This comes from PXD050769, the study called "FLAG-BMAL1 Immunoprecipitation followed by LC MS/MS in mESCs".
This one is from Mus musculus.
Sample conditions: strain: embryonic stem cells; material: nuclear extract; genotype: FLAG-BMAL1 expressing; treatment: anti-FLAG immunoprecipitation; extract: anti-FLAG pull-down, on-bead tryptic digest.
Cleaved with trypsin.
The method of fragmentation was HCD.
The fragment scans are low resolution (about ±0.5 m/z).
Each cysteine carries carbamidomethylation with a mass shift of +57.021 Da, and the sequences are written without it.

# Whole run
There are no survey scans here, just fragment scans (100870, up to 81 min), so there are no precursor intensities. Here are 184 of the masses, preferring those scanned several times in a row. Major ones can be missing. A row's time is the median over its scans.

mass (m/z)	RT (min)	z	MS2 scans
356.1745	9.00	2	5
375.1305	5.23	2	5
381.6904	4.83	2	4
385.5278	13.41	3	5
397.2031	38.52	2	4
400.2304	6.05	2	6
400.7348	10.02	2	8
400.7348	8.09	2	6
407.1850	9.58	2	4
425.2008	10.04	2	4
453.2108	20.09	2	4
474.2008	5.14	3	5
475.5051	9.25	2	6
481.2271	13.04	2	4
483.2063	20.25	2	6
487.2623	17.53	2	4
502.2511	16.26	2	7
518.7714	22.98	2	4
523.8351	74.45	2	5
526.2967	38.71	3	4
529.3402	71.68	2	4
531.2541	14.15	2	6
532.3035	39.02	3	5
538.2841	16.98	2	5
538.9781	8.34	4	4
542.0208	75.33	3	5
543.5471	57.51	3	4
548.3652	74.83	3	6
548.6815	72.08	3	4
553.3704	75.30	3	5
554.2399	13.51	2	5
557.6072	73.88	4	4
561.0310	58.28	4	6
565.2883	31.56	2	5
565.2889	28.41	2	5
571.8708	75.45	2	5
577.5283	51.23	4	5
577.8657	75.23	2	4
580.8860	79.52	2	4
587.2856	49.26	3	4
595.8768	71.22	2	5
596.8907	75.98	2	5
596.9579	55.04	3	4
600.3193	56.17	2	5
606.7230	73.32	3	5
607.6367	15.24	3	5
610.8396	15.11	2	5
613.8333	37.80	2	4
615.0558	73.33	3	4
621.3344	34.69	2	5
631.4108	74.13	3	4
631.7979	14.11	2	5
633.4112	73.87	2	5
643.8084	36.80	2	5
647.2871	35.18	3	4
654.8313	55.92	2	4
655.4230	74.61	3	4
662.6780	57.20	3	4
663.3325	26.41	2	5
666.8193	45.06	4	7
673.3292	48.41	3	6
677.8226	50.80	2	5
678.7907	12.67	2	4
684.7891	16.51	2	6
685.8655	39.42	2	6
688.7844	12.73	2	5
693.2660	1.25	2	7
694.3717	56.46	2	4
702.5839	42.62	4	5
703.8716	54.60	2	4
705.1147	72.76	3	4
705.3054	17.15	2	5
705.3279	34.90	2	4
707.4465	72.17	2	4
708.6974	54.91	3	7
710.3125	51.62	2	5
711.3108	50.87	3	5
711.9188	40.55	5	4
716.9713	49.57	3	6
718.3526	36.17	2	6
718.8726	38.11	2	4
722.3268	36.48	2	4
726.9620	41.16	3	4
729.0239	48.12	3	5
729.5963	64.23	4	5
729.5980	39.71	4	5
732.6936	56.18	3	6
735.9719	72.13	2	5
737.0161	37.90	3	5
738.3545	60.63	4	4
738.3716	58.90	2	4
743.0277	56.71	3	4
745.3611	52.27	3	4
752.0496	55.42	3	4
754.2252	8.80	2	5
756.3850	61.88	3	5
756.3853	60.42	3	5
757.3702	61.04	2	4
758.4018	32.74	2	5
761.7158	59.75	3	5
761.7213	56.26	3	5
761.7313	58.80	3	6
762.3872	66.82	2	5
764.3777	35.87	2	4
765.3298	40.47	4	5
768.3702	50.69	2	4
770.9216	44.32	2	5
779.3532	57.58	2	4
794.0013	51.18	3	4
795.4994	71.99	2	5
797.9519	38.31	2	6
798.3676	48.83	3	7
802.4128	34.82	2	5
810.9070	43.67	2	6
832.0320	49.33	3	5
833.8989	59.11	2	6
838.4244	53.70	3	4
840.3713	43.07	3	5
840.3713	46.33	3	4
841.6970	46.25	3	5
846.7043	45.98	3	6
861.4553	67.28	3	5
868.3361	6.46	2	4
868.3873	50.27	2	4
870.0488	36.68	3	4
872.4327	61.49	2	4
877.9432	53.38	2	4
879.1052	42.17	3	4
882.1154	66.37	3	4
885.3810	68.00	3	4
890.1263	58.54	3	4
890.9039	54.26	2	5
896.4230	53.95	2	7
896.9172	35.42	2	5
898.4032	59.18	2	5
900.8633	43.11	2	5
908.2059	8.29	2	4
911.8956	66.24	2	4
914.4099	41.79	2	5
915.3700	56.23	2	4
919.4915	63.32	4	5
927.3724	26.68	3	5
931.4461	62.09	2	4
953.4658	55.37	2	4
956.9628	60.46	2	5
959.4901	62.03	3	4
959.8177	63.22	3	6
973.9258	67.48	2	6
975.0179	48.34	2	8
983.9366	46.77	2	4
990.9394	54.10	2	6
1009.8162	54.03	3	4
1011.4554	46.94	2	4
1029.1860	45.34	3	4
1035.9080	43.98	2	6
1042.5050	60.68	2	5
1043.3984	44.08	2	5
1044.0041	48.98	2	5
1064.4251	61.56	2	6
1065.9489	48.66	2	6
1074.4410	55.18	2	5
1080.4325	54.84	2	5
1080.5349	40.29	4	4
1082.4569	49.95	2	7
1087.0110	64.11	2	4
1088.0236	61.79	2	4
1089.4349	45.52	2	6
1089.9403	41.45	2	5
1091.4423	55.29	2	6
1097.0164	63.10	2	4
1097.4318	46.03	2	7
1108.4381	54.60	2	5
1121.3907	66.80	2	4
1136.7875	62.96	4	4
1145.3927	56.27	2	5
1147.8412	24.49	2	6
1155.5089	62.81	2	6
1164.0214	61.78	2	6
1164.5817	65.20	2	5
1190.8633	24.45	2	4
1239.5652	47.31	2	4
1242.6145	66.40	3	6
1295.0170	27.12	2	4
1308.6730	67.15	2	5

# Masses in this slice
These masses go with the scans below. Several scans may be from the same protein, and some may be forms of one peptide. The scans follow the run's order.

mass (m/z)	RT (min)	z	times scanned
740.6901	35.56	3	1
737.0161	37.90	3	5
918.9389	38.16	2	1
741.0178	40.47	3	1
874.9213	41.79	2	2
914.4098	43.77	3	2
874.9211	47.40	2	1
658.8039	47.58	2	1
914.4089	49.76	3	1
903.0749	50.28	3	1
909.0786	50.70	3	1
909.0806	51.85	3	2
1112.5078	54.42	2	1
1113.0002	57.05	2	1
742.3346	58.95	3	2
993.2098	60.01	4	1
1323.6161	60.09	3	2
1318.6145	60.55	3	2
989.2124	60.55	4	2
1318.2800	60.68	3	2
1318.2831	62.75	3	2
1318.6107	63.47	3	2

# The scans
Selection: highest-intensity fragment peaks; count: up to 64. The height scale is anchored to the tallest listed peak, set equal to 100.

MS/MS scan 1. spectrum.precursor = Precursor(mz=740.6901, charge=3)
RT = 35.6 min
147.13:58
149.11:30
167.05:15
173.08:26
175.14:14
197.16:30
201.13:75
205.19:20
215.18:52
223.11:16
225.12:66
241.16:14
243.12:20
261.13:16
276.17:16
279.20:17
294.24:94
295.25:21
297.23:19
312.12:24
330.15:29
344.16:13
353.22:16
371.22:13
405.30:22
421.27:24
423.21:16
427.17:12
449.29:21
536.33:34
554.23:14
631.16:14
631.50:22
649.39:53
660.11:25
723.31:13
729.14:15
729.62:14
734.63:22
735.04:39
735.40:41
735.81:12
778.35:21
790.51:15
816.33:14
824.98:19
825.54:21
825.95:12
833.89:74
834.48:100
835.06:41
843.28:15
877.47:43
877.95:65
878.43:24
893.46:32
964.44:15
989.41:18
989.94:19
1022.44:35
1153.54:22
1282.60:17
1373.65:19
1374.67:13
Top candidate: ELSHSPPRENSFESSLEFK
Conf.: confident, 99%
From: Serine/arginine repetitive matrix protein 2 (Srrm2, Q8BTI8)
Labelled peaks: y1 = 147.13, y2 = 294.24, y3 = 423.21, y4 = 536.33, y14^2 = 833.89, y15^2 = 877.47, y16^3 = 631.16, y17^2 = 989.94, y17^3 = 660.11, b2 = 243.12, b3 = 330.15, b5 = 554.23, b15^2 = 843.28, b17^2 = 964.44, y2-H2O = 276.17, y3-H2O = 405.30, y14-H2O^2 = 824.98, b4-H2O = 449.29, b14-H2O^2 = 790.51, a2 = 215.18, b3-H2O or y5^2 = 312.12, precursor-H2O^3 = 735.04

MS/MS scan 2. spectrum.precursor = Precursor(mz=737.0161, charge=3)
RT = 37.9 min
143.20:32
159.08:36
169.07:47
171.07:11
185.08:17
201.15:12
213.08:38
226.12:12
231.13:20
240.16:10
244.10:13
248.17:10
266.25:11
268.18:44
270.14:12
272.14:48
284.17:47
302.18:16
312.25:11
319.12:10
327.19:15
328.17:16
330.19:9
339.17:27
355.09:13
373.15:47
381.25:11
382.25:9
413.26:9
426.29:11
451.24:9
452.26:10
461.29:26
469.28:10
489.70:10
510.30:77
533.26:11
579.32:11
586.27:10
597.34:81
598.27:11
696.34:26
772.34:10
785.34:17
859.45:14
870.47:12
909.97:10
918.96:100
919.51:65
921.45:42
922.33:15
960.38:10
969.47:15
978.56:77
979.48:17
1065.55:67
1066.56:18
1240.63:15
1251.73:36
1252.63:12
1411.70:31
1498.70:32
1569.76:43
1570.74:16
Top candidate: AAETPAVASCWSGPQVSPEHK
Conf.: confident, 99%
From: Serine/arginine repetitive matrix protein 2 (Srrm2, Q8BTI8)
Labelled peaks: y2 = 284.17, y3 = 413.26, y4 = 510.30, y5 = 597.34, y6 = 696.34, y8 = 921.45, y8^2 = 461.29, y9 = 978.56, y9^2 = 489.70, y10 = 1065.55, y10^2 = 533.26, y11 = 1251.73, y12 = 1411.70, y13 = 1498.70, y14 = 1569.76, y14^2 = 785.34, y16^2 = 870.47, y17^2 = 918.96, y18^2 = 969.47, b2 = 143.20, b3 = 272.14, b4 = 373.15, y2-H2O = 266.25, y5-H2O = 579.32, y17-H2O^2 = 909.97, b4-H2O = 355.09, b5-H2O = 452.26, a3 = 244.10, imm. W = 159.08, y5 M+1 = 598.27, y8 M+1 = 922.33, y9 M+1 = 979.48, y10 M+1 = 1066.56, y11 M+1 = 1252.63, y14 M+1 = 1570.74

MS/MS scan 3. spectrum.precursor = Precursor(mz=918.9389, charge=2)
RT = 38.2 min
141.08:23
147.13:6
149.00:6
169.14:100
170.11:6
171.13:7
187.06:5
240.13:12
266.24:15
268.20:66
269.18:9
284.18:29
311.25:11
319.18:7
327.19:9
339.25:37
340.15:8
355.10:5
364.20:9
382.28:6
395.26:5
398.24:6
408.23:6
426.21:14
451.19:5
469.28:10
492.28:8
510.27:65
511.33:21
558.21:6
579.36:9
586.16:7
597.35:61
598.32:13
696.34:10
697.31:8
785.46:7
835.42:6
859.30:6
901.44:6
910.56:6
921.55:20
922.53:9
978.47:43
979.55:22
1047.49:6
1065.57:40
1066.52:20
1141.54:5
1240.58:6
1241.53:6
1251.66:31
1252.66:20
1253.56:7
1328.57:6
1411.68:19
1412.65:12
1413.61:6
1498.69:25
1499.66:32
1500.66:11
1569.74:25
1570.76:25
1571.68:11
Relative to scan 2, this peptide measures about 372.16 Da lighter. Recurring here: scan 2's y8, y9, y10, y11, y12, y13, y14 and y14^2.
Top candidate: PAVASCWSGPQVSPEHK
Conf.: confident, 99%
From: Serine/arginine repetitive matrix protein 2 (Srrm2, Q8BTI8)
Labelled peaks: y1 = 147.13, y2 = 284.18, y4 = 510.27, y5 = 597.35, y6 = 696.34, y8 = 921.55, y9 = 978.47, y10 = 1065.57, y11 = 1251.66, y12 = 1411.68, y13 = 1498.69, y14 = 1569.74, y14^2 = 785.46, b2 = 169.14, b3 = 268.20, b4 = 339.25, b5 = 426.21, b6 = 586.16, b8 = 859.30, b11 = 1141.54, b12 = 1240.58, y2-H2O = 266.24, y3-H2O = 395.26, y4-H2O = 492.28, y5-H2O = 579.36, y10-H2O = 1047.49, b5-H2O = 408.23, a2 = 141.08, a3 = 240.13, a4 = 311.25, a5 = 398.24, a6 = 558.21, y4 M+1 = 511.33, y5 M+1 = 598.32, y8 M+1 = 922.53, y9 M+1 = 979.55, y10 M+1 = 1066.52, y11 M+1 = 1252.66, y12 M+1 = 1412.65, y14 M+1 = 1570.76

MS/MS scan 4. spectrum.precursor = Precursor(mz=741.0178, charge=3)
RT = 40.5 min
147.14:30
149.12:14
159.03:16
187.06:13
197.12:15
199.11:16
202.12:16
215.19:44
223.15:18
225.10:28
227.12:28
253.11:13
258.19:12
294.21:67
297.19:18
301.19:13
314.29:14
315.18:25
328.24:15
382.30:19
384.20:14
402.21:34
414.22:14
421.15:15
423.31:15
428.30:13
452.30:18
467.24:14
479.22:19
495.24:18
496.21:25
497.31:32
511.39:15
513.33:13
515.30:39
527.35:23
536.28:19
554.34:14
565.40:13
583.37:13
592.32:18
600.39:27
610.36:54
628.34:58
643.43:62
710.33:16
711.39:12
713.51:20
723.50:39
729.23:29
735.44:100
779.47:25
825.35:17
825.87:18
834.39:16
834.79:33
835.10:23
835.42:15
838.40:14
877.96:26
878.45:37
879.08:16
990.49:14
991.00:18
Compared with scan 1, this peptide measures about 0.98 Da heavier. Recurring here: that scan's b5, y1, y2, y3, y4 and y15^2.
Top candidate: ELSHSPPREN(deam)SFESSLEFK
Conf.: leaning, 70%
From: Serine/arginine repetitive matrix protein 2 (Srrm2, Q8BTI8), if the peptide is right
Labelled peaks: y1 = 147.14, y2 = 294.21, y3 = 423.31, y4 = 536.28, y6 = 710.33, y14^2 = 834.79, y15^2 = 877.96, b4 = 467.24, b5 = 554.34, b17^3 = 643.43, a2 = 215.19, precursor-H2O^3 = 735.44

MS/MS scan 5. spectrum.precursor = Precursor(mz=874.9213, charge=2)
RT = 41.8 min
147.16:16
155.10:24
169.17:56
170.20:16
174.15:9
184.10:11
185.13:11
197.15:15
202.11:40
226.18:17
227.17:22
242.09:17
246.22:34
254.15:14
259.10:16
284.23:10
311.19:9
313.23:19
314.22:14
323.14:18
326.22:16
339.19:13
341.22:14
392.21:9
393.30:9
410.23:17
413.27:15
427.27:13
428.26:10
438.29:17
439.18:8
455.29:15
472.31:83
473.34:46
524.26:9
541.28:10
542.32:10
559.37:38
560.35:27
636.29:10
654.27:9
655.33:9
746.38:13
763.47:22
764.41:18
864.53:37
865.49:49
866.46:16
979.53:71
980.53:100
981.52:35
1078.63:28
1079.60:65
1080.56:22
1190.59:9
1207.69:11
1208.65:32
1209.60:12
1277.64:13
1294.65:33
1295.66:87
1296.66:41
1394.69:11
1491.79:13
Top candidate: NSGPVSEVN(deam)TGFSPEVK
Conf.: fairly confident, 95%
From: Serine/arginine repetitive matrix protein 2 (Srrm2, Q8BTI8)
Labelled peaks: y1 = 147.16, y2 = 246.22, y4 = 472.31, y5 = 559.37, y7 = 763.47, y8 = 864.53, y9 = 979.53, y10 = 1078.63, y11 = 1207.69, y12 = 1294.65, b2 = 202.11, b3 = 259.10, b5 = 455.29, b12 = 1190.59, b13 = 1277.64, y5-H2O = 541.28, b2-H2O = 184.10, b2-NH3 = 185.13, b3-NH3 = 242.09, b4-NH3 = 339.19, b5-NH3 = 438.29, b6-H2O = 524.26, b7-NH3 = 654.27, a2 = 174.15, a5 = 427.27, precursor-H2O^2 = 865.49

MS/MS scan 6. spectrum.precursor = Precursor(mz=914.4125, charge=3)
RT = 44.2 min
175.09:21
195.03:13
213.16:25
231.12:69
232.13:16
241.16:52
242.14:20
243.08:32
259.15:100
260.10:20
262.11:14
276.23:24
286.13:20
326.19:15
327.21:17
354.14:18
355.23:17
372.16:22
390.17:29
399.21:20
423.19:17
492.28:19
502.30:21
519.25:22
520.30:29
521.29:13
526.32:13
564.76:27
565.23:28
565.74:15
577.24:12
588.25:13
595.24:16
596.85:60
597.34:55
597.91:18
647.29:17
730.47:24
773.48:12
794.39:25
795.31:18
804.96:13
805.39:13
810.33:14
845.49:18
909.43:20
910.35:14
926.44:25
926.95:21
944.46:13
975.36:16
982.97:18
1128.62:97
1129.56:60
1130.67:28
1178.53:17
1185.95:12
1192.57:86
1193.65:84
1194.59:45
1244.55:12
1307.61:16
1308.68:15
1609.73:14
Top candidate: EELNGSFLN(deam)QTEADPSVDM(ox)KEQSR
Conf.: leaning, 65%
Alternatives: EELNGSFLNQ(deam)TEADPSVDM(ox)KEQSR, doubtful, 20%
The fragments leave the site open.
From: Serine/arginine repetitive matrix protein 2 (Srrm2, Q8BTI8)
Labelled peaks (first sequence): y1 = 175.09, y2 = 262.11, y3 = 390.17, y4 = 519.25, y5 = 647.29, y6 = 794.39, y7 = 909.43, y10 = 1192.57, y10^2 = 596.85, y11 = 1307.61, y14^2 = 804.96, y16^2 = 926.44, y17^2 = 982.97, y20^2 = 1128.62, y21^2 = 1185.95, b2 = 259.15, b3 = 372.16, y4-NH3 = 502.30, b2-H2O = 241.16, b3-H2O = 354.14, a2 = 231.12, y7 M+1 = 910.35, y11 M+1 = 1308.68

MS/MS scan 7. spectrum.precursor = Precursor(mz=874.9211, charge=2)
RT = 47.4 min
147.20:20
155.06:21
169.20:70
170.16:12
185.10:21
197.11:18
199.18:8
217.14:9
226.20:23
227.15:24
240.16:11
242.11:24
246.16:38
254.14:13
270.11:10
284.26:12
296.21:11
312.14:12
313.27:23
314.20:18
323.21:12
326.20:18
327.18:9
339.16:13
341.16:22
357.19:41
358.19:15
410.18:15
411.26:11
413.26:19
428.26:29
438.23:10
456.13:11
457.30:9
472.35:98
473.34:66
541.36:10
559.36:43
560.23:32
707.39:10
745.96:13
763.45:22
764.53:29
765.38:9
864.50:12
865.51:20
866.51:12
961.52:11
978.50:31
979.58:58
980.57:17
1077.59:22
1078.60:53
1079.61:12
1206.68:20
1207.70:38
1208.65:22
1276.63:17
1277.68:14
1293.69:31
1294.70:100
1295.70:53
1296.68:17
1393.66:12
Same precursor as scan 5, but 6 min later. A modification may sit on another residue here, which would move the fragments between the two sites. Recurring here: scan 5's y1, y2, y4, y5, y7 and y8.
Top candidate: N(deam)SGPVSEVNTGFSPEVK
Conf.: tentative, 55%
Alternatives: NSGPVSEVN(deam)TGFSPEVK, doubtful, 35%
The fragments leave the site open.
From: Serine/arginine repetitive matrix protein 2 (Srrm2, Q8BTI8)
Labelled peaks (first sequence): y1 = 147.20, y2 = 246.16, y4 = 472.35, y5 = 559.36, y7 = 763.45, y8 = 864.50, y9 = 978.50, y10 = 1077.59, y11 = 1206.68, y12 = 1293.69, b4 = 357.19, b5 = 456.13, y5-H2O = 541.36, y9-NH3 = 961.52, y12-NH3 = 1276.63, b2-H2O = 185.10, b3-H2O = 242.11, b4-H2O = 339.16, b5-H2O = 438.23, a5 = 428.26

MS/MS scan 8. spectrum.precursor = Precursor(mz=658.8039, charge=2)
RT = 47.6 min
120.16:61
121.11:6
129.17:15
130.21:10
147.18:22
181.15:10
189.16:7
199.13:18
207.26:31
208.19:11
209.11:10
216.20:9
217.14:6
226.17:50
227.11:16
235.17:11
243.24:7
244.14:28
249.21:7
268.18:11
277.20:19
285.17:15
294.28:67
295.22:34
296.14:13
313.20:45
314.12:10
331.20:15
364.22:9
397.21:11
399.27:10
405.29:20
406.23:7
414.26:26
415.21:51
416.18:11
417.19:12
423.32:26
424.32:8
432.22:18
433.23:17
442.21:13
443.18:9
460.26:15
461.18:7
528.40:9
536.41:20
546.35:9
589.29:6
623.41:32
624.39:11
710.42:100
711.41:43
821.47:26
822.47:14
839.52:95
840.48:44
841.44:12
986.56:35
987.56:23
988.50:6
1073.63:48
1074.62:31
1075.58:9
Compared with scan 1, this peptide measures about 903.46 Da lighter. The peaks in common include that scan's y1, y2, y3 and y4.
Top candidate: ENSFESSLEFK
Conf.: confident, 99%
From: Serine/arginine repetitive matrix protein 2 (Srrm2, Q8BTI8)
Labelled peaks: y1 = 147.18, y2 = 294.28, y3 = 423.32, y4 = 536.41, y5 = 623.41, y6 = 710.42, y7 = 839.52, y8 = 986.56, y9 = 1073.63, b2 = 244.14, b3 = 331.20, y1-H2O = 129.17, y2-NH3 = 277.20, y3-H2O = 405.29, y7-H2O = 821.47, b2-H2O = 226.17, b3-H2O = 313.20, b4-H2O = 460.26, b5-H2O = 589.29, a2 = 216.20, imm. F = 120.16, y3 M+1 = 424.32, y5 M+1 = 624.39, y6 M+1 = 711.41, y7 M+1 = 840.48, y8 M+1 = 987.56, y9 M+1 = 1074.62

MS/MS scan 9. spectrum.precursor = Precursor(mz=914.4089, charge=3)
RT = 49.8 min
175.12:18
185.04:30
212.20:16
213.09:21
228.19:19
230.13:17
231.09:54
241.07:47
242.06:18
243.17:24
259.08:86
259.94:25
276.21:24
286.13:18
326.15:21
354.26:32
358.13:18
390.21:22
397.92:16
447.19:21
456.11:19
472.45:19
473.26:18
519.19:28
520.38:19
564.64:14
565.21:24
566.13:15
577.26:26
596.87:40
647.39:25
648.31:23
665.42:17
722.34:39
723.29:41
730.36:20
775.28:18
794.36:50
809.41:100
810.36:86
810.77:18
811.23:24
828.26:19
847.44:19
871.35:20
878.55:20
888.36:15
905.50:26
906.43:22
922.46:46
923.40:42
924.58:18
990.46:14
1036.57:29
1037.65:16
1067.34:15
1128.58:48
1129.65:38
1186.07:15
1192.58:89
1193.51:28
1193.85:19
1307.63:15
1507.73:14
Top candidate: EELNGSFLN(deam)QTEADPSVDM(ox)KEQSR
Conf.: tentative, 40%
Alternatives: EELN(deam)GSFLNQTEADPSVDM(ox)KEQSR, doubtful, 30%; EELNGSFLNQ(deam)TEADPSVDM(ox)KEQSR, doubtful, 10%
The fragments leave the site open.
From: Serine/arginine repetitive matrix protein 2 (Srrm2, Q8BTI8)
Labelled peaks (first sequence): y1 = 175.12, y3 = 390.21, y4 = 519.19, y5 = 647.39, y6 = 794.36, y6^2 = 397.92, y10 = 1192.58, y10^2 = 596.87, y11 = 1307.63, y13 = 1507.73, y20^2 = 1128.58, b2 = 259.08, b14^2 = 775.28, y8-H2O = 990.46, b2-H2O = 241.07, a2 = 231.09, y10 M+1 = 1193.51

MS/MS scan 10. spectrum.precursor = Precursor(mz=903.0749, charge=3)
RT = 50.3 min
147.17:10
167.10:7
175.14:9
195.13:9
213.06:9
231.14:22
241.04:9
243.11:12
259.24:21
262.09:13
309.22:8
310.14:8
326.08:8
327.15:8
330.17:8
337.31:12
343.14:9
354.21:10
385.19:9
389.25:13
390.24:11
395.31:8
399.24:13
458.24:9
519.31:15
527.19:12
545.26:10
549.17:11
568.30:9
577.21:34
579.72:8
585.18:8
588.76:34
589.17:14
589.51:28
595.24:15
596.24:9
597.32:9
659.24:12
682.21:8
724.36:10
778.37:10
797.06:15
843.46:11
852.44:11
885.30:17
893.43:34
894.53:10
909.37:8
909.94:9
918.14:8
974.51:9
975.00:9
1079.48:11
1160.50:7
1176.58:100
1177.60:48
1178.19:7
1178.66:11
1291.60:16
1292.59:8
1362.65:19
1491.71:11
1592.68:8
Top candidate: EELN(-nh3)GSFLNQTEADPSVDMKEQSR
Conf.: leaning, 65%
From: Serine/arginine repetitive matrix protein 2 (Srrm2, Q8BTI8), if the peptide is right
Labelled peaks: y1 = 175.14, y2 = 262.09, y3 = 390.24, y4 = 519.31, y6 = 778.37, y7 = 893.43, y9 = 1079.48, y10 = 1176.58, y10^2 = 588.76, y11 = 1291.60, y12 = 1362.65, y12^2 = 682.21, y13 = 1491.71, y14 = 1592.68, y14^2 = 797.06, y16^2 = 918.14, b2 = 259.24, y21-NH3^2 = 1160.50, b2-H2O = 241.04, b3-H2O = 354.21, b6-H2O = 595.24, a2 = 231.14, y17^2 or y8-H2O = 974.51, y7 M+1 = 894.53, y10 M+1 = 1177.60, y11 M+1 = 1292.59

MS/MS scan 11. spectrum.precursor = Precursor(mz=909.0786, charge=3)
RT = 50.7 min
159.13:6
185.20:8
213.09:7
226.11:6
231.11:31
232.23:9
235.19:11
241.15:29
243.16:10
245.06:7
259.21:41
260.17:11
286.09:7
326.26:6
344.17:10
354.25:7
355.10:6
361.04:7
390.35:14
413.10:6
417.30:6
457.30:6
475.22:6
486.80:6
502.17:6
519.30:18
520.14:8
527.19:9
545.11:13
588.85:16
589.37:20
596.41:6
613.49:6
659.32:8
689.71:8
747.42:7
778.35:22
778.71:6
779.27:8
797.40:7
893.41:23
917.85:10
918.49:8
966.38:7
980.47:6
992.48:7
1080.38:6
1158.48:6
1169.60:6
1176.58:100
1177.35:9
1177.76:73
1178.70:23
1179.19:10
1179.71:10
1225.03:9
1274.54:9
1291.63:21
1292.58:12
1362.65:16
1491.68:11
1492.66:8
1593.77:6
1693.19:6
Top candidate: EELN(deam)GSFLNQTEADPSVDMKEQSR
Conf.: fairly confident, 95%
From: Serine/arginine repetitive matrix protein 2 (Srrm2, Q8BTI8)
Labelled peaks: y3 = 390.35, y4 = 519.30, y7 = 893.41, y8 = 992.48, y10 = 1176.58, y10^2 = 588.85, y11 = 1291.63, y12 = 1362.65, y13 = 1491.68, y16^2 = 917.85, b2 = 259.21, y2-NH3 = 245.06, y4-NH3 = 502.17, y10-H2O = 1158.48, y11-NH3 = 1274.54, y22-H2O^2 = 1225.03, b2-H2O = 241.15, b3-H2O = 354.25, b5-NH3 = 527.19, a2 = 231.11, a3 = 344.17, b7 or y6 = 778.35, y4 M+1 = 520.14, y11 M+1 = 1292.58, y13 M+1 = 1492.66

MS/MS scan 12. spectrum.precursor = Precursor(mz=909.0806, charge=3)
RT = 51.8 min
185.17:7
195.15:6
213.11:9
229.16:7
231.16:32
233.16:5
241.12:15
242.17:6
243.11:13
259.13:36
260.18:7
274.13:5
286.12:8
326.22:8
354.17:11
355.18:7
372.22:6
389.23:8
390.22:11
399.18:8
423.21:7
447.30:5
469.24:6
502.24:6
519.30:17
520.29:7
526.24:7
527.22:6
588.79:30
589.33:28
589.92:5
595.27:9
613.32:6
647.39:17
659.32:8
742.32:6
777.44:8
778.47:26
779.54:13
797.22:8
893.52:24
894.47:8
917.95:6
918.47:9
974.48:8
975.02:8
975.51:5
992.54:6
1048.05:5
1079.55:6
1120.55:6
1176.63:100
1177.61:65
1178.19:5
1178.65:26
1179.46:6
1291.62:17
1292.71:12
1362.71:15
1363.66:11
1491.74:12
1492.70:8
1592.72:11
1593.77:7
The same precursor as scan 11. Recurring here: scan 11's y7, y8, y10, y10^2, y11, y12, y13 and y16^2.
Top candidate: EELN(deam)GSFLNQTEADPSVDMKEQSR
Conf.: fairly confident, 90%
Alternatives: EELNGSFLN(deam)QTEADPSVDMKEQSR, doubtful, 5%
The fragments leave the site open.
From: Serine/arginine repetitive matrix protein 2 (Srrm2, Q8BTI8)
Labelled peaks (first sequence): y3 = 390.22, y4 = 519.30, y5 = 647.39, y6 = 778.47, y7 = 893.52, y7^2 = 447.30, y8 = 992.54, y9 = 1079.55, y10 = 1176.63, y10^2 = 588.79, y11 = 1291.62, y12 = 1362.71, y13 = 1491.74, y14 = 1592.72, y14^2 = 797.22, y16^2 = 917.95, y18^2 = 1048.05, b2 = 259.13, y4-NH3 = 502.24, b2-H2O = 241.12, b3-H2O = 354.17, b4-H2O = 469.24, b5-H2O = 526.24, b6-H2O = 613.32, a2 = 231.16, y4 M+1 = 520.29, y6 M+1 = 779.54, y7 M+1 = 894.47, y11 M+1 = 1292.71, y13 M+1 = 1492.70, y14 M+1 = 1593.77

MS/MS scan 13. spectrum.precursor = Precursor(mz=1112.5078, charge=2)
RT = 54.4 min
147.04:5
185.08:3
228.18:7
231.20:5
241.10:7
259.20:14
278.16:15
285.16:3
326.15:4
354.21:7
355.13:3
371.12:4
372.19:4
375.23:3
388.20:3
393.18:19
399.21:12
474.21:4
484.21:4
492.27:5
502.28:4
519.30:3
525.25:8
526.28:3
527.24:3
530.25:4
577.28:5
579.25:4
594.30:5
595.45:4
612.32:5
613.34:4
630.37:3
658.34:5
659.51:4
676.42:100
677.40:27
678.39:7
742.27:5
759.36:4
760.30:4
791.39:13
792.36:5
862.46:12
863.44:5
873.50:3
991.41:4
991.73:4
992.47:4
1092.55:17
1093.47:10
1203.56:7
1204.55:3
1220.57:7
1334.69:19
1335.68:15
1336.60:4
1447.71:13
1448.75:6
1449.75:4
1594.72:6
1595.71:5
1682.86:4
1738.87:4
Top candidate: EELNGSFLNQTEADPSVDMK
Conf.: confident, 99%
From: Serine/arginine repetitive matrix protein 2 (Srrm2, Q8BTI8)
Labelled peaks: y1 = 147.04, y2 = 278.16, y3 = 393.18, y4 = 492.27, y5 = 579.25, y6 = 676.42, y7 = 791.39, y8 = 862.46, y9 = 991.41, y10 = 1092.55, y11 = 1220.57, y12 = 1334.69, y13 = 1447.71, y14 = 1594.72, y16 = 1738.87, b2 = 259.20, b3 = 372.19, b6 = 630.37, y3-H2O = 375.23, y4-H2O = 474.21, y6-H2O = 658.34, y11-NH3 = 1203.56, b2-H2O = 241.10, b3-H2O = 354.21, b5-H2O = 525.25, b6-H2O = 612.32, b7-H2O = 759.36, b7-NH3 = 760.30, b8-NH3 = 873.50, a2 = 231.20, y6 M+1 = 677.40, y7 M+1 = 792.36, y8 M+1 = 863.44, y10 M+1 = 1093.47, y11-NH3 M+1 = 1204.55, y12 M+1 = 1335.68, y13 M+1 = 1448.75, y14 M+1 = 1595.71

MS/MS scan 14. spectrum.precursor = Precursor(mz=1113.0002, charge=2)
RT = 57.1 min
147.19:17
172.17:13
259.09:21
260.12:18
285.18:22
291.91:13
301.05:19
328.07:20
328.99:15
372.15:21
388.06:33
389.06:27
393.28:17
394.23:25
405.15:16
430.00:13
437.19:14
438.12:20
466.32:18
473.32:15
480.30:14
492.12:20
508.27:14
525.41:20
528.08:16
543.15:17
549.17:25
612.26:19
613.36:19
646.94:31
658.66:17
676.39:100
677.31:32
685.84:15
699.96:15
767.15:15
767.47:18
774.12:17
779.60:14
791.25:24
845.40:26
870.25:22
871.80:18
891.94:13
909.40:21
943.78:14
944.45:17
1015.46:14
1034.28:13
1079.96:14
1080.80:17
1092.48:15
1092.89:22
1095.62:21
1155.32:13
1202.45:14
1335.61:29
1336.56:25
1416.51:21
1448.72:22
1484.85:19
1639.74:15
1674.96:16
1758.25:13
Relative to scan 13, the neutral mass is about 0.98 Da heavier. The peaks in common include that scan's b2, b3, y1, y3, y4, y6, y7 and y10.
Top candidate: EELNGSFLN(deam)QTEADPSVDMK
Conf.: leaning, 80%
Alternatives: EELNGSFLNQ(deam)TEADPSVDMK, doubtful, 20%
The fragments leave the site open.
From: Serine/arginine repetitive matrix protein 2 (Srrm2, Q8BTI8)
Labelled peaks (first sequence): y1 = 147.19, y3 = 393.28, y4 = 492.12, y6 = 676.39, y7 = 791.25, y10 = 1092.48, y12 = 1335.61, y13 = 1448.72, b2 = 259.09, b3 = 372.15, b5 = 543.15, y8-NH3 = 845.40, b6-H2O = 612.26, b6-NH3 = 613.36, y6 M+1 = 677.31, y12 M+1 = 1336.56

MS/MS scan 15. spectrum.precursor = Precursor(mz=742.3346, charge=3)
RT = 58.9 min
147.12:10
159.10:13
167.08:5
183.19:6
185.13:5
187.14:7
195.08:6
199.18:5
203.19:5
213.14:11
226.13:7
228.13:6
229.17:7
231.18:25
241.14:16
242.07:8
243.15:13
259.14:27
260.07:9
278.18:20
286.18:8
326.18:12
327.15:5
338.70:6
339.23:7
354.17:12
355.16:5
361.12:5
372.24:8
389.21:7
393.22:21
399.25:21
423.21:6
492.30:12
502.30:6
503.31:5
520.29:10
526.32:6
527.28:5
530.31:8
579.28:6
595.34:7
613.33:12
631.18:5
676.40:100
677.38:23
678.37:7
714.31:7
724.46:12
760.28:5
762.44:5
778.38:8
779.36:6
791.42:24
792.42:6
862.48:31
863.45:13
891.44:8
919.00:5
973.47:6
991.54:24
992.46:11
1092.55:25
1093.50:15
Compared with scan 13, this peptide measures about 0.98 Da heavier. The peaks in common include scan 13's y3, y4, y5, y6, y7, y8, y9 and y10.
Top candidate: EELN(deam)GSFLNQTEADPSVDMK
Conf.: fairly confident, 95%
From: Serine/arginine repetitive matrix protein 2 (Srrm2, Q8BTI8)
Labelled peaks: y1 = 147.12, y2 = 278.18, y3 = 393.22, y4 = 492.30, y5 = 579.28, y6 = 676.40, y6^2 = 338.70, y7 = 791.42, y8 = 862.48, y9 = 991.54, y10 = 1092.55, y13^2 = 724.46, b2 = 259.14, b3 = 372.24, b6 = 631.18, b7 = 778.38, b8 = 891.44, y9-H2O = 973.47, b2-H2O = 241.14, b3-H2O = 354.17, b5-H2O = 526.32, b6-H2O = 613.33, b7-H2O = 760.28, a2 = 231.18, y6 M+1 = 677.38, y7 M+1 = 792.42, y8 M+1 = 863.45, y9 M+1 = 992.46, y10 M+1 = 1093.50

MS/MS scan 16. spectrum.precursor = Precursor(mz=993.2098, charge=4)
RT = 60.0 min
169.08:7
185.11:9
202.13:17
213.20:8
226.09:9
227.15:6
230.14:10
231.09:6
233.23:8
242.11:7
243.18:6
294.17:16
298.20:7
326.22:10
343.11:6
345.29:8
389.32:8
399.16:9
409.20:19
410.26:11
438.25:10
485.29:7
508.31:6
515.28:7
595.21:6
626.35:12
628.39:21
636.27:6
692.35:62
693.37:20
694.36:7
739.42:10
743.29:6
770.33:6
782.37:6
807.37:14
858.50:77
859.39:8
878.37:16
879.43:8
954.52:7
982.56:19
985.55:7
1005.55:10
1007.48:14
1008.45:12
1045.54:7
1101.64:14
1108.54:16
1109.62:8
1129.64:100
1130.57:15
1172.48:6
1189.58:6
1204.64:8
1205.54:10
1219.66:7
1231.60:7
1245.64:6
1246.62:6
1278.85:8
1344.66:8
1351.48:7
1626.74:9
Top candidate: NSGPVSEVNTGFSPEVKEELNGSFLN(deam)QTEADPSVDM(ox)K
Conf.: doubtful, 35%
Alternatives: NSGPVSEVNTGFSPEVKEELN(deam)GSFLNQTEADPSVDM(ox)K, doubtful, 30%; NSGPVSEVNTGFSPEVKEELNGSFLNQ(deam)TEADPSVDM(ox)K, doubtful, 10%
The fragments leave the site open.
From: Serine/arginine repetitive matrix protein 2 (Srrm2, Q8BTI8), if the peptide is right
Labelled peaks (first sequence): y2 = 294.17, y3 = 409.20, y4 = 508.31, y5 = 595.21, y5^2 = 298.20, y6 = 692.35, y7 = 807.37, y8 = 878.37, y9 = 1007.48, y10 = 1108.54, y12 = 1351.48, y33^3 = 1205.54, b2 = 202.13, b8 = 770.33, b12 = 1189.58, b2-NH3 = 185.11, b3-NH3 = 242.11, b5-NH3 = 438.25, y6 M+1 = 693.37, y8 M+1 = 879.43, y10 M+1 = 1109.62

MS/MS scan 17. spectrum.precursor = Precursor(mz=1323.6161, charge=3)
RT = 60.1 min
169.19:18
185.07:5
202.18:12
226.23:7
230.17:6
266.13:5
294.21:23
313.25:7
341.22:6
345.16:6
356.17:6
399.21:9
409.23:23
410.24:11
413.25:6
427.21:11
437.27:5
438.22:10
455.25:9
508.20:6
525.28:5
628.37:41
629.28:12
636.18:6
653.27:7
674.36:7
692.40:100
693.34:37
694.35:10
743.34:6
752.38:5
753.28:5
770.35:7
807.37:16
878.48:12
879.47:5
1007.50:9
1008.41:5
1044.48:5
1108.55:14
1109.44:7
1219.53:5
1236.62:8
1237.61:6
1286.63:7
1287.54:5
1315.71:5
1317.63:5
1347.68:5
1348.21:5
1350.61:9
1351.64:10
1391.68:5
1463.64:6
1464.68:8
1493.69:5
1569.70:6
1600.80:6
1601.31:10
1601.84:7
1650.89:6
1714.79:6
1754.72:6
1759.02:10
Top candidate: NSGPVSEVNTGFSPEVKEELNGSFLNQTEADPSVDM(ox)K
Conf.: confident, 99%
From: Serine/arginine repetitive matrix protein 2 (Srrm2, Q8BTI8)
Labelled peaks: y2 = 294.21, y3 = 409.23, y4 = 508.20, y6 = 692.40, y7 = 807.37, y8 = 878.48, y9 = 1007.50, y10 = 1108.55, y11 = 1236.62, y12 = 1350.61, y13 = 1463.64, y16 = 1754.72, b2 = 202.18, b4 = 356.17, b5 = 455.25, b8 = 770.35, b16 = 1601.84, y6-H2O = 674.36, y11-NH3 = 1219.53, b2-NH3 = 185.07, b5-H2O = 437.27, b5-NH3 = 438.22, b6-NH3 = 525.28, b7-H2O = 653.27, b8-H2O = 752.38, a5 = 427.21, precursor-H2O^3 = 1317.63, y6 M+1 = 693.34, y8 M+1 = 879.47, y9 M+1 = 1008.41, y10 M+1 = 1109.44, y11 M+1 = 1237.61, y12 M+1 = 1351.64

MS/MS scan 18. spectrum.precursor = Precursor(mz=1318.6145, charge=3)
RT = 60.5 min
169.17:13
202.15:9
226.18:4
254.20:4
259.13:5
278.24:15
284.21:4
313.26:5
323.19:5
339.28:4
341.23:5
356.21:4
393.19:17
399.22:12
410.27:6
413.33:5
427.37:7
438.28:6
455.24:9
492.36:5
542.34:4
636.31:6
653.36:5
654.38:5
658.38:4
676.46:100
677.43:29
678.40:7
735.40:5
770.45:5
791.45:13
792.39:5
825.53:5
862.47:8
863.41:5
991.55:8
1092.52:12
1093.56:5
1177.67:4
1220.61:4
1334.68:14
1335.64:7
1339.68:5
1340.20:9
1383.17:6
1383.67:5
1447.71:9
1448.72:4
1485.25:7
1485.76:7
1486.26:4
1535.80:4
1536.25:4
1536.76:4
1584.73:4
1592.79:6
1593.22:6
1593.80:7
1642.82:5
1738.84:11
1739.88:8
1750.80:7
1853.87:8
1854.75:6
Relative to scan 15, the neutral mass is about 1728.84 Da heavier. Shared peaks include scan 15's y2, y3, y4, y6, y7, y8, y9 and y10.
Top candidate: NSGPVSEVNTGFSPEVKEELN(deam)GSFLNQTEADPSVDMK
Conf.: fairly confident, 90%
From: Serine/arginine repetitive matrix protein 2 (Srrm2, Q8BTI8)
Labelled peaks: y2 = 278.24, y3 = 393.19, y4 = 492.36, y6 = 676.46, y7 = 791.45, y8 = 862.47, y9 = 991.55, y10 = 1092.52, y11 = 1220.61, y12 = 1334.68, y13 = 1447.71, y16 = 1738.84, y17 = 1853.87, y24^2 = 1339.68, y25^2 = 1383.17, y27^2 = 1485.25, y28^2 = 1535.80, y29^2 = 1592.79, b2 = 202.15, b3 = 259.13, b4 = 356.21, b5 = 455.24, b6 = 542.34, b8 = 770.45, y6-H2O = 658.38, b5-NH3 = 438.28, b7-H2O = 653.36, b7-NH3 = 654.38, y6 M+1 = 677.43, y7 M+1 = 792.39, y8 M+1 = 863.41, y10 M+1 = 1093.56, y12 M+1 = 1335.64, y13 M+1 = 1448.72, y16 M+1 = 1739.88, y17 M+1 = 1854.75

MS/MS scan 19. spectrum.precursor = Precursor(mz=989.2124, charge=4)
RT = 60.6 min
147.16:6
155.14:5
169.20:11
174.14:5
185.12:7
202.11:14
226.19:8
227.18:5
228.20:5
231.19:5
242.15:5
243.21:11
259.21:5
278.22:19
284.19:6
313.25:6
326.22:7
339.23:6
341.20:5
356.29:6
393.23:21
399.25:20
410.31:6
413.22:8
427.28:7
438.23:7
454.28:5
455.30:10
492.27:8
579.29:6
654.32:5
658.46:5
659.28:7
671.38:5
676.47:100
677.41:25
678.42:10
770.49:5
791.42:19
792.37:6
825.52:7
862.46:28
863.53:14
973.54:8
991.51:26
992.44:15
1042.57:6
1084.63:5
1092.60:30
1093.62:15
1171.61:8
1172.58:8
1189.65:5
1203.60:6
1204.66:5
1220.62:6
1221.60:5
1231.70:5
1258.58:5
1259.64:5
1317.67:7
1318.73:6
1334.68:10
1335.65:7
The same neutral mass as scan 18, in a different charge state and at about the same time. Recurring here: scan 18's y4, y6, y7, y8, y9, y10, y11 and y12.
Top candidate: NSGPVSEVNTGFSPEVKEELN(deam)GSFLNQTEADPSVDMK
Conf.: leaning, 65%
Alternatives: NSGPVSEVNTGFSPEVKEELNGSFLN(deam)QTEADPSVDMK, doubtful, 15%
From: Serine/arginine repetitive matrix protein 2 (Srrm2, Q8BTI8), if the peptide is right
Labelled peaks (first sequence): y1 = 147.16, y2 = 278.22, y3 = 393.23, y4 = 492.27, y5 = 579.29, y6 = 676.47, y7 = 791.42, y8 = 862.46, y9 = 991.51, y10 = 1092.60, y11 = 1220.62, y12 = 1334.68, b2 = 202.11, b3 = 259.21, b4 = 356.29, b5 = 455.30, b7 = 671.38, b8 = 770.49, b11 = 1042.57, b12 = 1189.65, y6-H2O = 658.46, y9-H2O = 973.54, y11-NH3 = 1203.60, y12-NH3 = 1317.67, b2-NH3 = 185.12, b3-NH3 = 242.15, b5-NH3 = 438.23, b7-NH3 = 654.32, b12-NH3 = 1172.58, b13-H2O = 1258.58, b13-NH3 = 1259.64, a2 = 174.14, a3 = 231.19, a5 = 427.28, y6 M+1 = 677.41, y7 M+1 = 792.37, y8 M+1 = 863.53, y9 M+1 = 992.44, y10 M+1 = 1093.62, y11-NH3 M+1 = 1204.66, y11 M+1 = 1221.60, y12-NH3 M+1 = 1318.73, y12 M+1 = 1335.65

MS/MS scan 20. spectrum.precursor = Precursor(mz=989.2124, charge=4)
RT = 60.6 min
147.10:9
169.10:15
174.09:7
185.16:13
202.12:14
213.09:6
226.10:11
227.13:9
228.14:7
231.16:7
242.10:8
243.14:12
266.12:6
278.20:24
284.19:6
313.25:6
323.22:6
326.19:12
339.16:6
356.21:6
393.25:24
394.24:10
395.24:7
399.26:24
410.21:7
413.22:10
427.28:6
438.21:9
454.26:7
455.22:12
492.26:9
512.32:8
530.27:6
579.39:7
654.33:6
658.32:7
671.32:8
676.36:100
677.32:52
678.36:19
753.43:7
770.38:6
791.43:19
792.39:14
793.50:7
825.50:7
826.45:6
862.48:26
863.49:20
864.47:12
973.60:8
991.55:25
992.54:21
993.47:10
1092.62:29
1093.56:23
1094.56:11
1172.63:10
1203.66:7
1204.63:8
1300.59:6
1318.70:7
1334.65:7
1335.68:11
The same neutral mass as scan 18, in a different charge state and at about the same time. Recurring here: scan 18's y3, y4, y6, y7, y8, y9, y10 and y12.
Top candidate: NSGPVSEVNTGFSPEVKEELN(deam)GSFLNQTEADPSVDMK
Conf.: tentative, 55%
Alternatives: NSGPVSEVNTGFSPEVKEELNGSFLN(deam)QTEADPSVDMK, doubtful, 15%; NSGPVSEVN(deam)TGFSPEVKEELNGSFLNQTEADPSVDMK, doubtful, 5%
The fragments leave the site open.
From: Serine/arginine repetitive matrix protein 2 (Srrm2, Q8BTI8), if the peptide is right
Labelled peaks (first sequence): y1 = 147.10, y2 = 278.20, y3 = 393.25, y4 = 492.26, y5 = 579.39, y6 = 676.36, y7 = 791.43, y8 = 862.48, y9 = 991.55, y10 = 1092.62, y12 = 1334.65, b2 = 202.12, b4 = 356.21, b5 = 455.22, b7 = 671.32, b8 = 770.38, y6-H2O = 658.32, y11-NH3 = 1203.66, b2-NH3 = 185.16, b3-NH3 = 242.10, b4-NH3 = 339.16, b5-NH3 = 438.21, b7-NH3 = 654.33, b8-NH3 = 753.43, b12-NH3 = 1172.63, a2 = 174.09, a3 = 231.16, a5 = 427.28, y6 M+1 = 677.32, y10 M+1 = 1093.56

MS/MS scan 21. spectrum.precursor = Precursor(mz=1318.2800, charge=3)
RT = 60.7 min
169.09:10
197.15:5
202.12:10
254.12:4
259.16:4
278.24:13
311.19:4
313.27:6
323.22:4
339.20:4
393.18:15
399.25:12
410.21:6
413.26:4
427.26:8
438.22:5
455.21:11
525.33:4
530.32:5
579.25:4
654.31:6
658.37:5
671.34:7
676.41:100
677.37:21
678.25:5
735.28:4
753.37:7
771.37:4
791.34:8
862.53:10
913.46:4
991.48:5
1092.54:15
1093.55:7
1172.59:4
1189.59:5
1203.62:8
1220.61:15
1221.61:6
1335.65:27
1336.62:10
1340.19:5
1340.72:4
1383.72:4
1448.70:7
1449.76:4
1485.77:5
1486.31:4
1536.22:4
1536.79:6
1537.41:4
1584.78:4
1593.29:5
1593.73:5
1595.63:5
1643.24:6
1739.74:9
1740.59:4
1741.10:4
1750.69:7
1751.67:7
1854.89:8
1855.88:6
Against scan 18, this peptide measures about 1.00 Da lighter. Recurring here: scan 18's y2, y3, y6, y7, y8, y9, y10 and y11.
Top candidate: NSGPVSEVNTGFSPEVKEELNGSFLNQTEADPSVDMK
Conf.: fairly confident, 90%
From: Serine/arginine repetitive matrix protein 2 (Srrm2, Q8BTI8)
Labelled peaks: y2 = 278.24, y3 = 393.18, y3^2 = 197.15, y5 = 579.25, y6 = 676.41, y7 = 791.34, y8 = 862.53, y9 = 991.48, y10 = 1092.54, y11 = 1220.61, b2 = 202.12, b3 = 259.16, b5 = 455.21, b7 = 671.34, b12 = 1189.59, y6-H2O = 658.37, y11-NH3 = 1203.62, b5-NH3 = 438.22, b6-NH3 = 525.33, b7-NH3 = 654.31, b8-NH3 = 753.37, b12-NH3 = 1172.59, b15-NH3 = 1485.77, b16-NH3 = 1584.78, a5 = 427.26, y6 M+1 = 677.37, y10 M+1 = 1093.55, y11 M+1 = 1221.61

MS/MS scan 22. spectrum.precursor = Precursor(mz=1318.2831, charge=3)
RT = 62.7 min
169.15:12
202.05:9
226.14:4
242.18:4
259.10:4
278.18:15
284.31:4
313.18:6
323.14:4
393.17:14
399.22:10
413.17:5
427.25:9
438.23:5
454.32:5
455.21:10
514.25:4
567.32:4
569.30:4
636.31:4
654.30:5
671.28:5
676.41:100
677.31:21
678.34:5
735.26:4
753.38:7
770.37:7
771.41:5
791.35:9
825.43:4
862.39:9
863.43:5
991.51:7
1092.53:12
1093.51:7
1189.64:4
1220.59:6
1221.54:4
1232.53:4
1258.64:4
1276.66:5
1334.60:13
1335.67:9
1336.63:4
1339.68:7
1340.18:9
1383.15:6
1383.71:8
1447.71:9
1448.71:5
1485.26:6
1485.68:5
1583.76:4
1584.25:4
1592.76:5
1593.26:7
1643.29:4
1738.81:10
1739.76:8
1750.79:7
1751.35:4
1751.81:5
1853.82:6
The same precursor as scan 21, but 2 min later. Recurring here: that scan's y2, y3, y6, y7, y8, y9, y10 and y11.
Top candidate: NSGPVSEVNTGFSPEVKEELNGSFLNQTEADPSVDMK
Conf.: confident, 99%
From: Serine/arginine repetitive matrix protein 2 (Srrm2, Q8BTI8)
Labelled peaks: y2 = 278.18, y3 = 393.17, y6 = 676.41, y7 = 791.35, y8 = 862.39, y9 = 991.51, y10 = 1092.53, y11 = 1220.59, y12 = 1334.60, y13 = 1447.71, y16 = 1738.81, y25^2 = 1383.15, b2 = 202.05, b3 = 259.10, b5 = 455.21, b7 = 671.28, b8 = 770.37, b12 = 1189.64, b13 = 1276.66, b3-NH3 = 242.18, b5-NH3 = 438.23, b7-NH3 = 654.30, b8-NH3 = 753.38, b13-H2O = 1258.64, b15-NH3 = 1485.68, a5 = 427.25, a6 = 514.25, y6 M+1 = 677.31, y8 M+1 = 863.43, y10 M+1 = 1093.51, y11 M+1 = 1221.54, y12 M+1 = 1335.67, y13 M+1 = 1448.71, y16 M+1 = 1739.76

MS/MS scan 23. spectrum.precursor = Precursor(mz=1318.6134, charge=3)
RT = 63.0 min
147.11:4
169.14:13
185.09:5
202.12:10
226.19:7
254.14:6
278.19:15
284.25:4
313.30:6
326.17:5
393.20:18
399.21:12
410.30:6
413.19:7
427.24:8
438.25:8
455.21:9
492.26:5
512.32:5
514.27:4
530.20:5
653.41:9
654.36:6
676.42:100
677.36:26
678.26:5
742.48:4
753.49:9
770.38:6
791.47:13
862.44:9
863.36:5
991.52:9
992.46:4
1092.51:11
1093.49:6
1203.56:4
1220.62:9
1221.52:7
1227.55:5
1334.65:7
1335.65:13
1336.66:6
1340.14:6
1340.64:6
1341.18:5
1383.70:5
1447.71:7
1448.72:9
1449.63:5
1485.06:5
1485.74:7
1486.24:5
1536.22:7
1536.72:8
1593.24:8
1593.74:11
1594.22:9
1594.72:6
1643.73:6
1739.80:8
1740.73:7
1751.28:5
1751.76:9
Top candidate: NSGPVSEVNTGFSPEVKEELNGSFLN(deam)QTEADPSVDMK
Conf.: tentative, 40%
Alternatives: NSGPVSEVNTGFSPEVKEELN(deam)GSFLNQTEADPSVDMK, doubtful, 35%; NSGPVSEVNTGFSPEVKEELNGSFLNQ(deam)TEADPSVDMK, doubtful, 5%
The fragments leave the site open.
From: Serine/arginine repetitive matrix protein 2 (Srrm2, Q8BTI8), if the peptide is right
Labelled peaks (first sequence): y1 = 147.11, y2 = 278.19, y3 = 393.20, y4 = 492.26, y6 = 676.42, y7 = 791.47, y8 = 862.44, y9 = 991.52, y10 = 1092.51, y11 = 1220.62, y12 = 1335.65, y13 = 1448.72, y16 = 1739.80, b2 = 202.12, b5 = 455.21, b8 = 770.38, y11-NH3 = 1203.56, y26-H2O^2 = 1447.71, b2-NH3 = 185.09, b5-NH3 = 438.25, b7-H2O = 653.41, b8-NH3 = 753.49, a5 = 427.24, a6 = 514.27, y6 M+1 = 677.36, y8 M+1 = 863.36, y9 M+1 = 992.46, y10 M+1 = 1093.49, y11 M+1 = 1221.52, y12 M+1 = 1336.66, y13 M+1 = 1449.63, y16 M+1 = 1740.73

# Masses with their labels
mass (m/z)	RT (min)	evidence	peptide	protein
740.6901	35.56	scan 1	ELSHSPPRENSFESSLEFK	Srrm2
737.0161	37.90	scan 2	AAETPAVASCWSGPQVSPEHK	Srrm2
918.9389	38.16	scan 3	PAVASCWSGPQVSPEHK	Srrm2
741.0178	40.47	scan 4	ELSHSPPREN(deam)SFESSLEFK (uncertain)	Srrm2, if the peptide is right
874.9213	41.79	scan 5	NSGPVSEVN(deam)TGFSPEVK	Srrm2
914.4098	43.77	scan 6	EELNGSFLN(deam)QTEADPSVDM(ox)KEQSR (site uncertain)	Srrm2
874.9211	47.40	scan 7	N(deam)SGPVSEVNTGFSPEVK (site uncertain)	Srrm2
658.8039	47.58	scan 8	ENSFESSLEFK	Srrm2
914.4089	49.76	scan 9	EELNGSFLN(deam)QTEADPSVDM(ox)KEQSR (site uncertain)	Srrm2
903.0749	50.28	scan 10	EELN(-nh3)GSFLNQTEADPSVDMKEQSR (uncertain)	Srrm2, if the peptide is right
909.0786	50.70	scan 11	EELN(deam)GSFLNQTEADPSVDMKEQSR	Srrm2
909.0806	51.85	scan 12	EELN(deam)GSFLNQTEADPSVDMKEQSR (site uncertain)	Srrm2
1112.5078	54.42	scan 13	EELNGSFLNQTEADPSVDMK	Srrm2
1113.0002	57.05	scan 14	EELNGSFLN(deam)QTEADPSVDMK (site uncertain)	Srrm2
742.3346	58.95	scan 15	EELN(deam)GSFLNQTEADPSVDMK	Srrm2
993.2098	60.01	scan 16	NSGPVSEVNTGFSPEVKEELNGSFLN(deam)QTEADPSVDM(ox)K (only a guess)	Srrm2, if the peptide is right
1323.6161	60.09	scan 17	NSGPVSEVNTGFSPEVKEELNGSFLNQTEADPSVDM(ox)K	Srrm2
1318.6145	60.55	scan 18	NSGPVSEVNTGFSPEVKEELN(deam)GSFLNQTEADPSVDMK	Srrm2
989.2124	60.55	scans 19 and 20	NSGPVSEVNTGFSPEVKEELN(deam)GSFLNQTEADPSVDMK (uncertain)	Srrm2, if the peptide is right
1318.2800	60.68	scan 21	NSGPVSEVNTGFSPEVKEELNGSFLNQTEADPSVDMK	Srrm2
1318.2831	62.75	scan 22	NSGPVSEVNTGFSPEVKEELNGSFLNQTEADPSVDMK	Srrm2
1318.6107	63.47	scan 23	NSGPVSEVNTGFSPEVKEELNGSFLN(deam)QTEADPSVDMK (only a guess)	Srrm2, if the peptide is right

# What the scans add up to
- Scans 1, 2, 3, 5, 6, 7, 8, 9, 11, 12, 13, 14, 15, 17, 18, 21 and 22: 8 peptides of Serine/arginine repetitive matrix protein 2 (Srrm2, Q8BTI8). These scans cover residues 1253-1333 of its 2703 residues. Scans 4, 10, 16, 19, 20 and 23 may belong here too.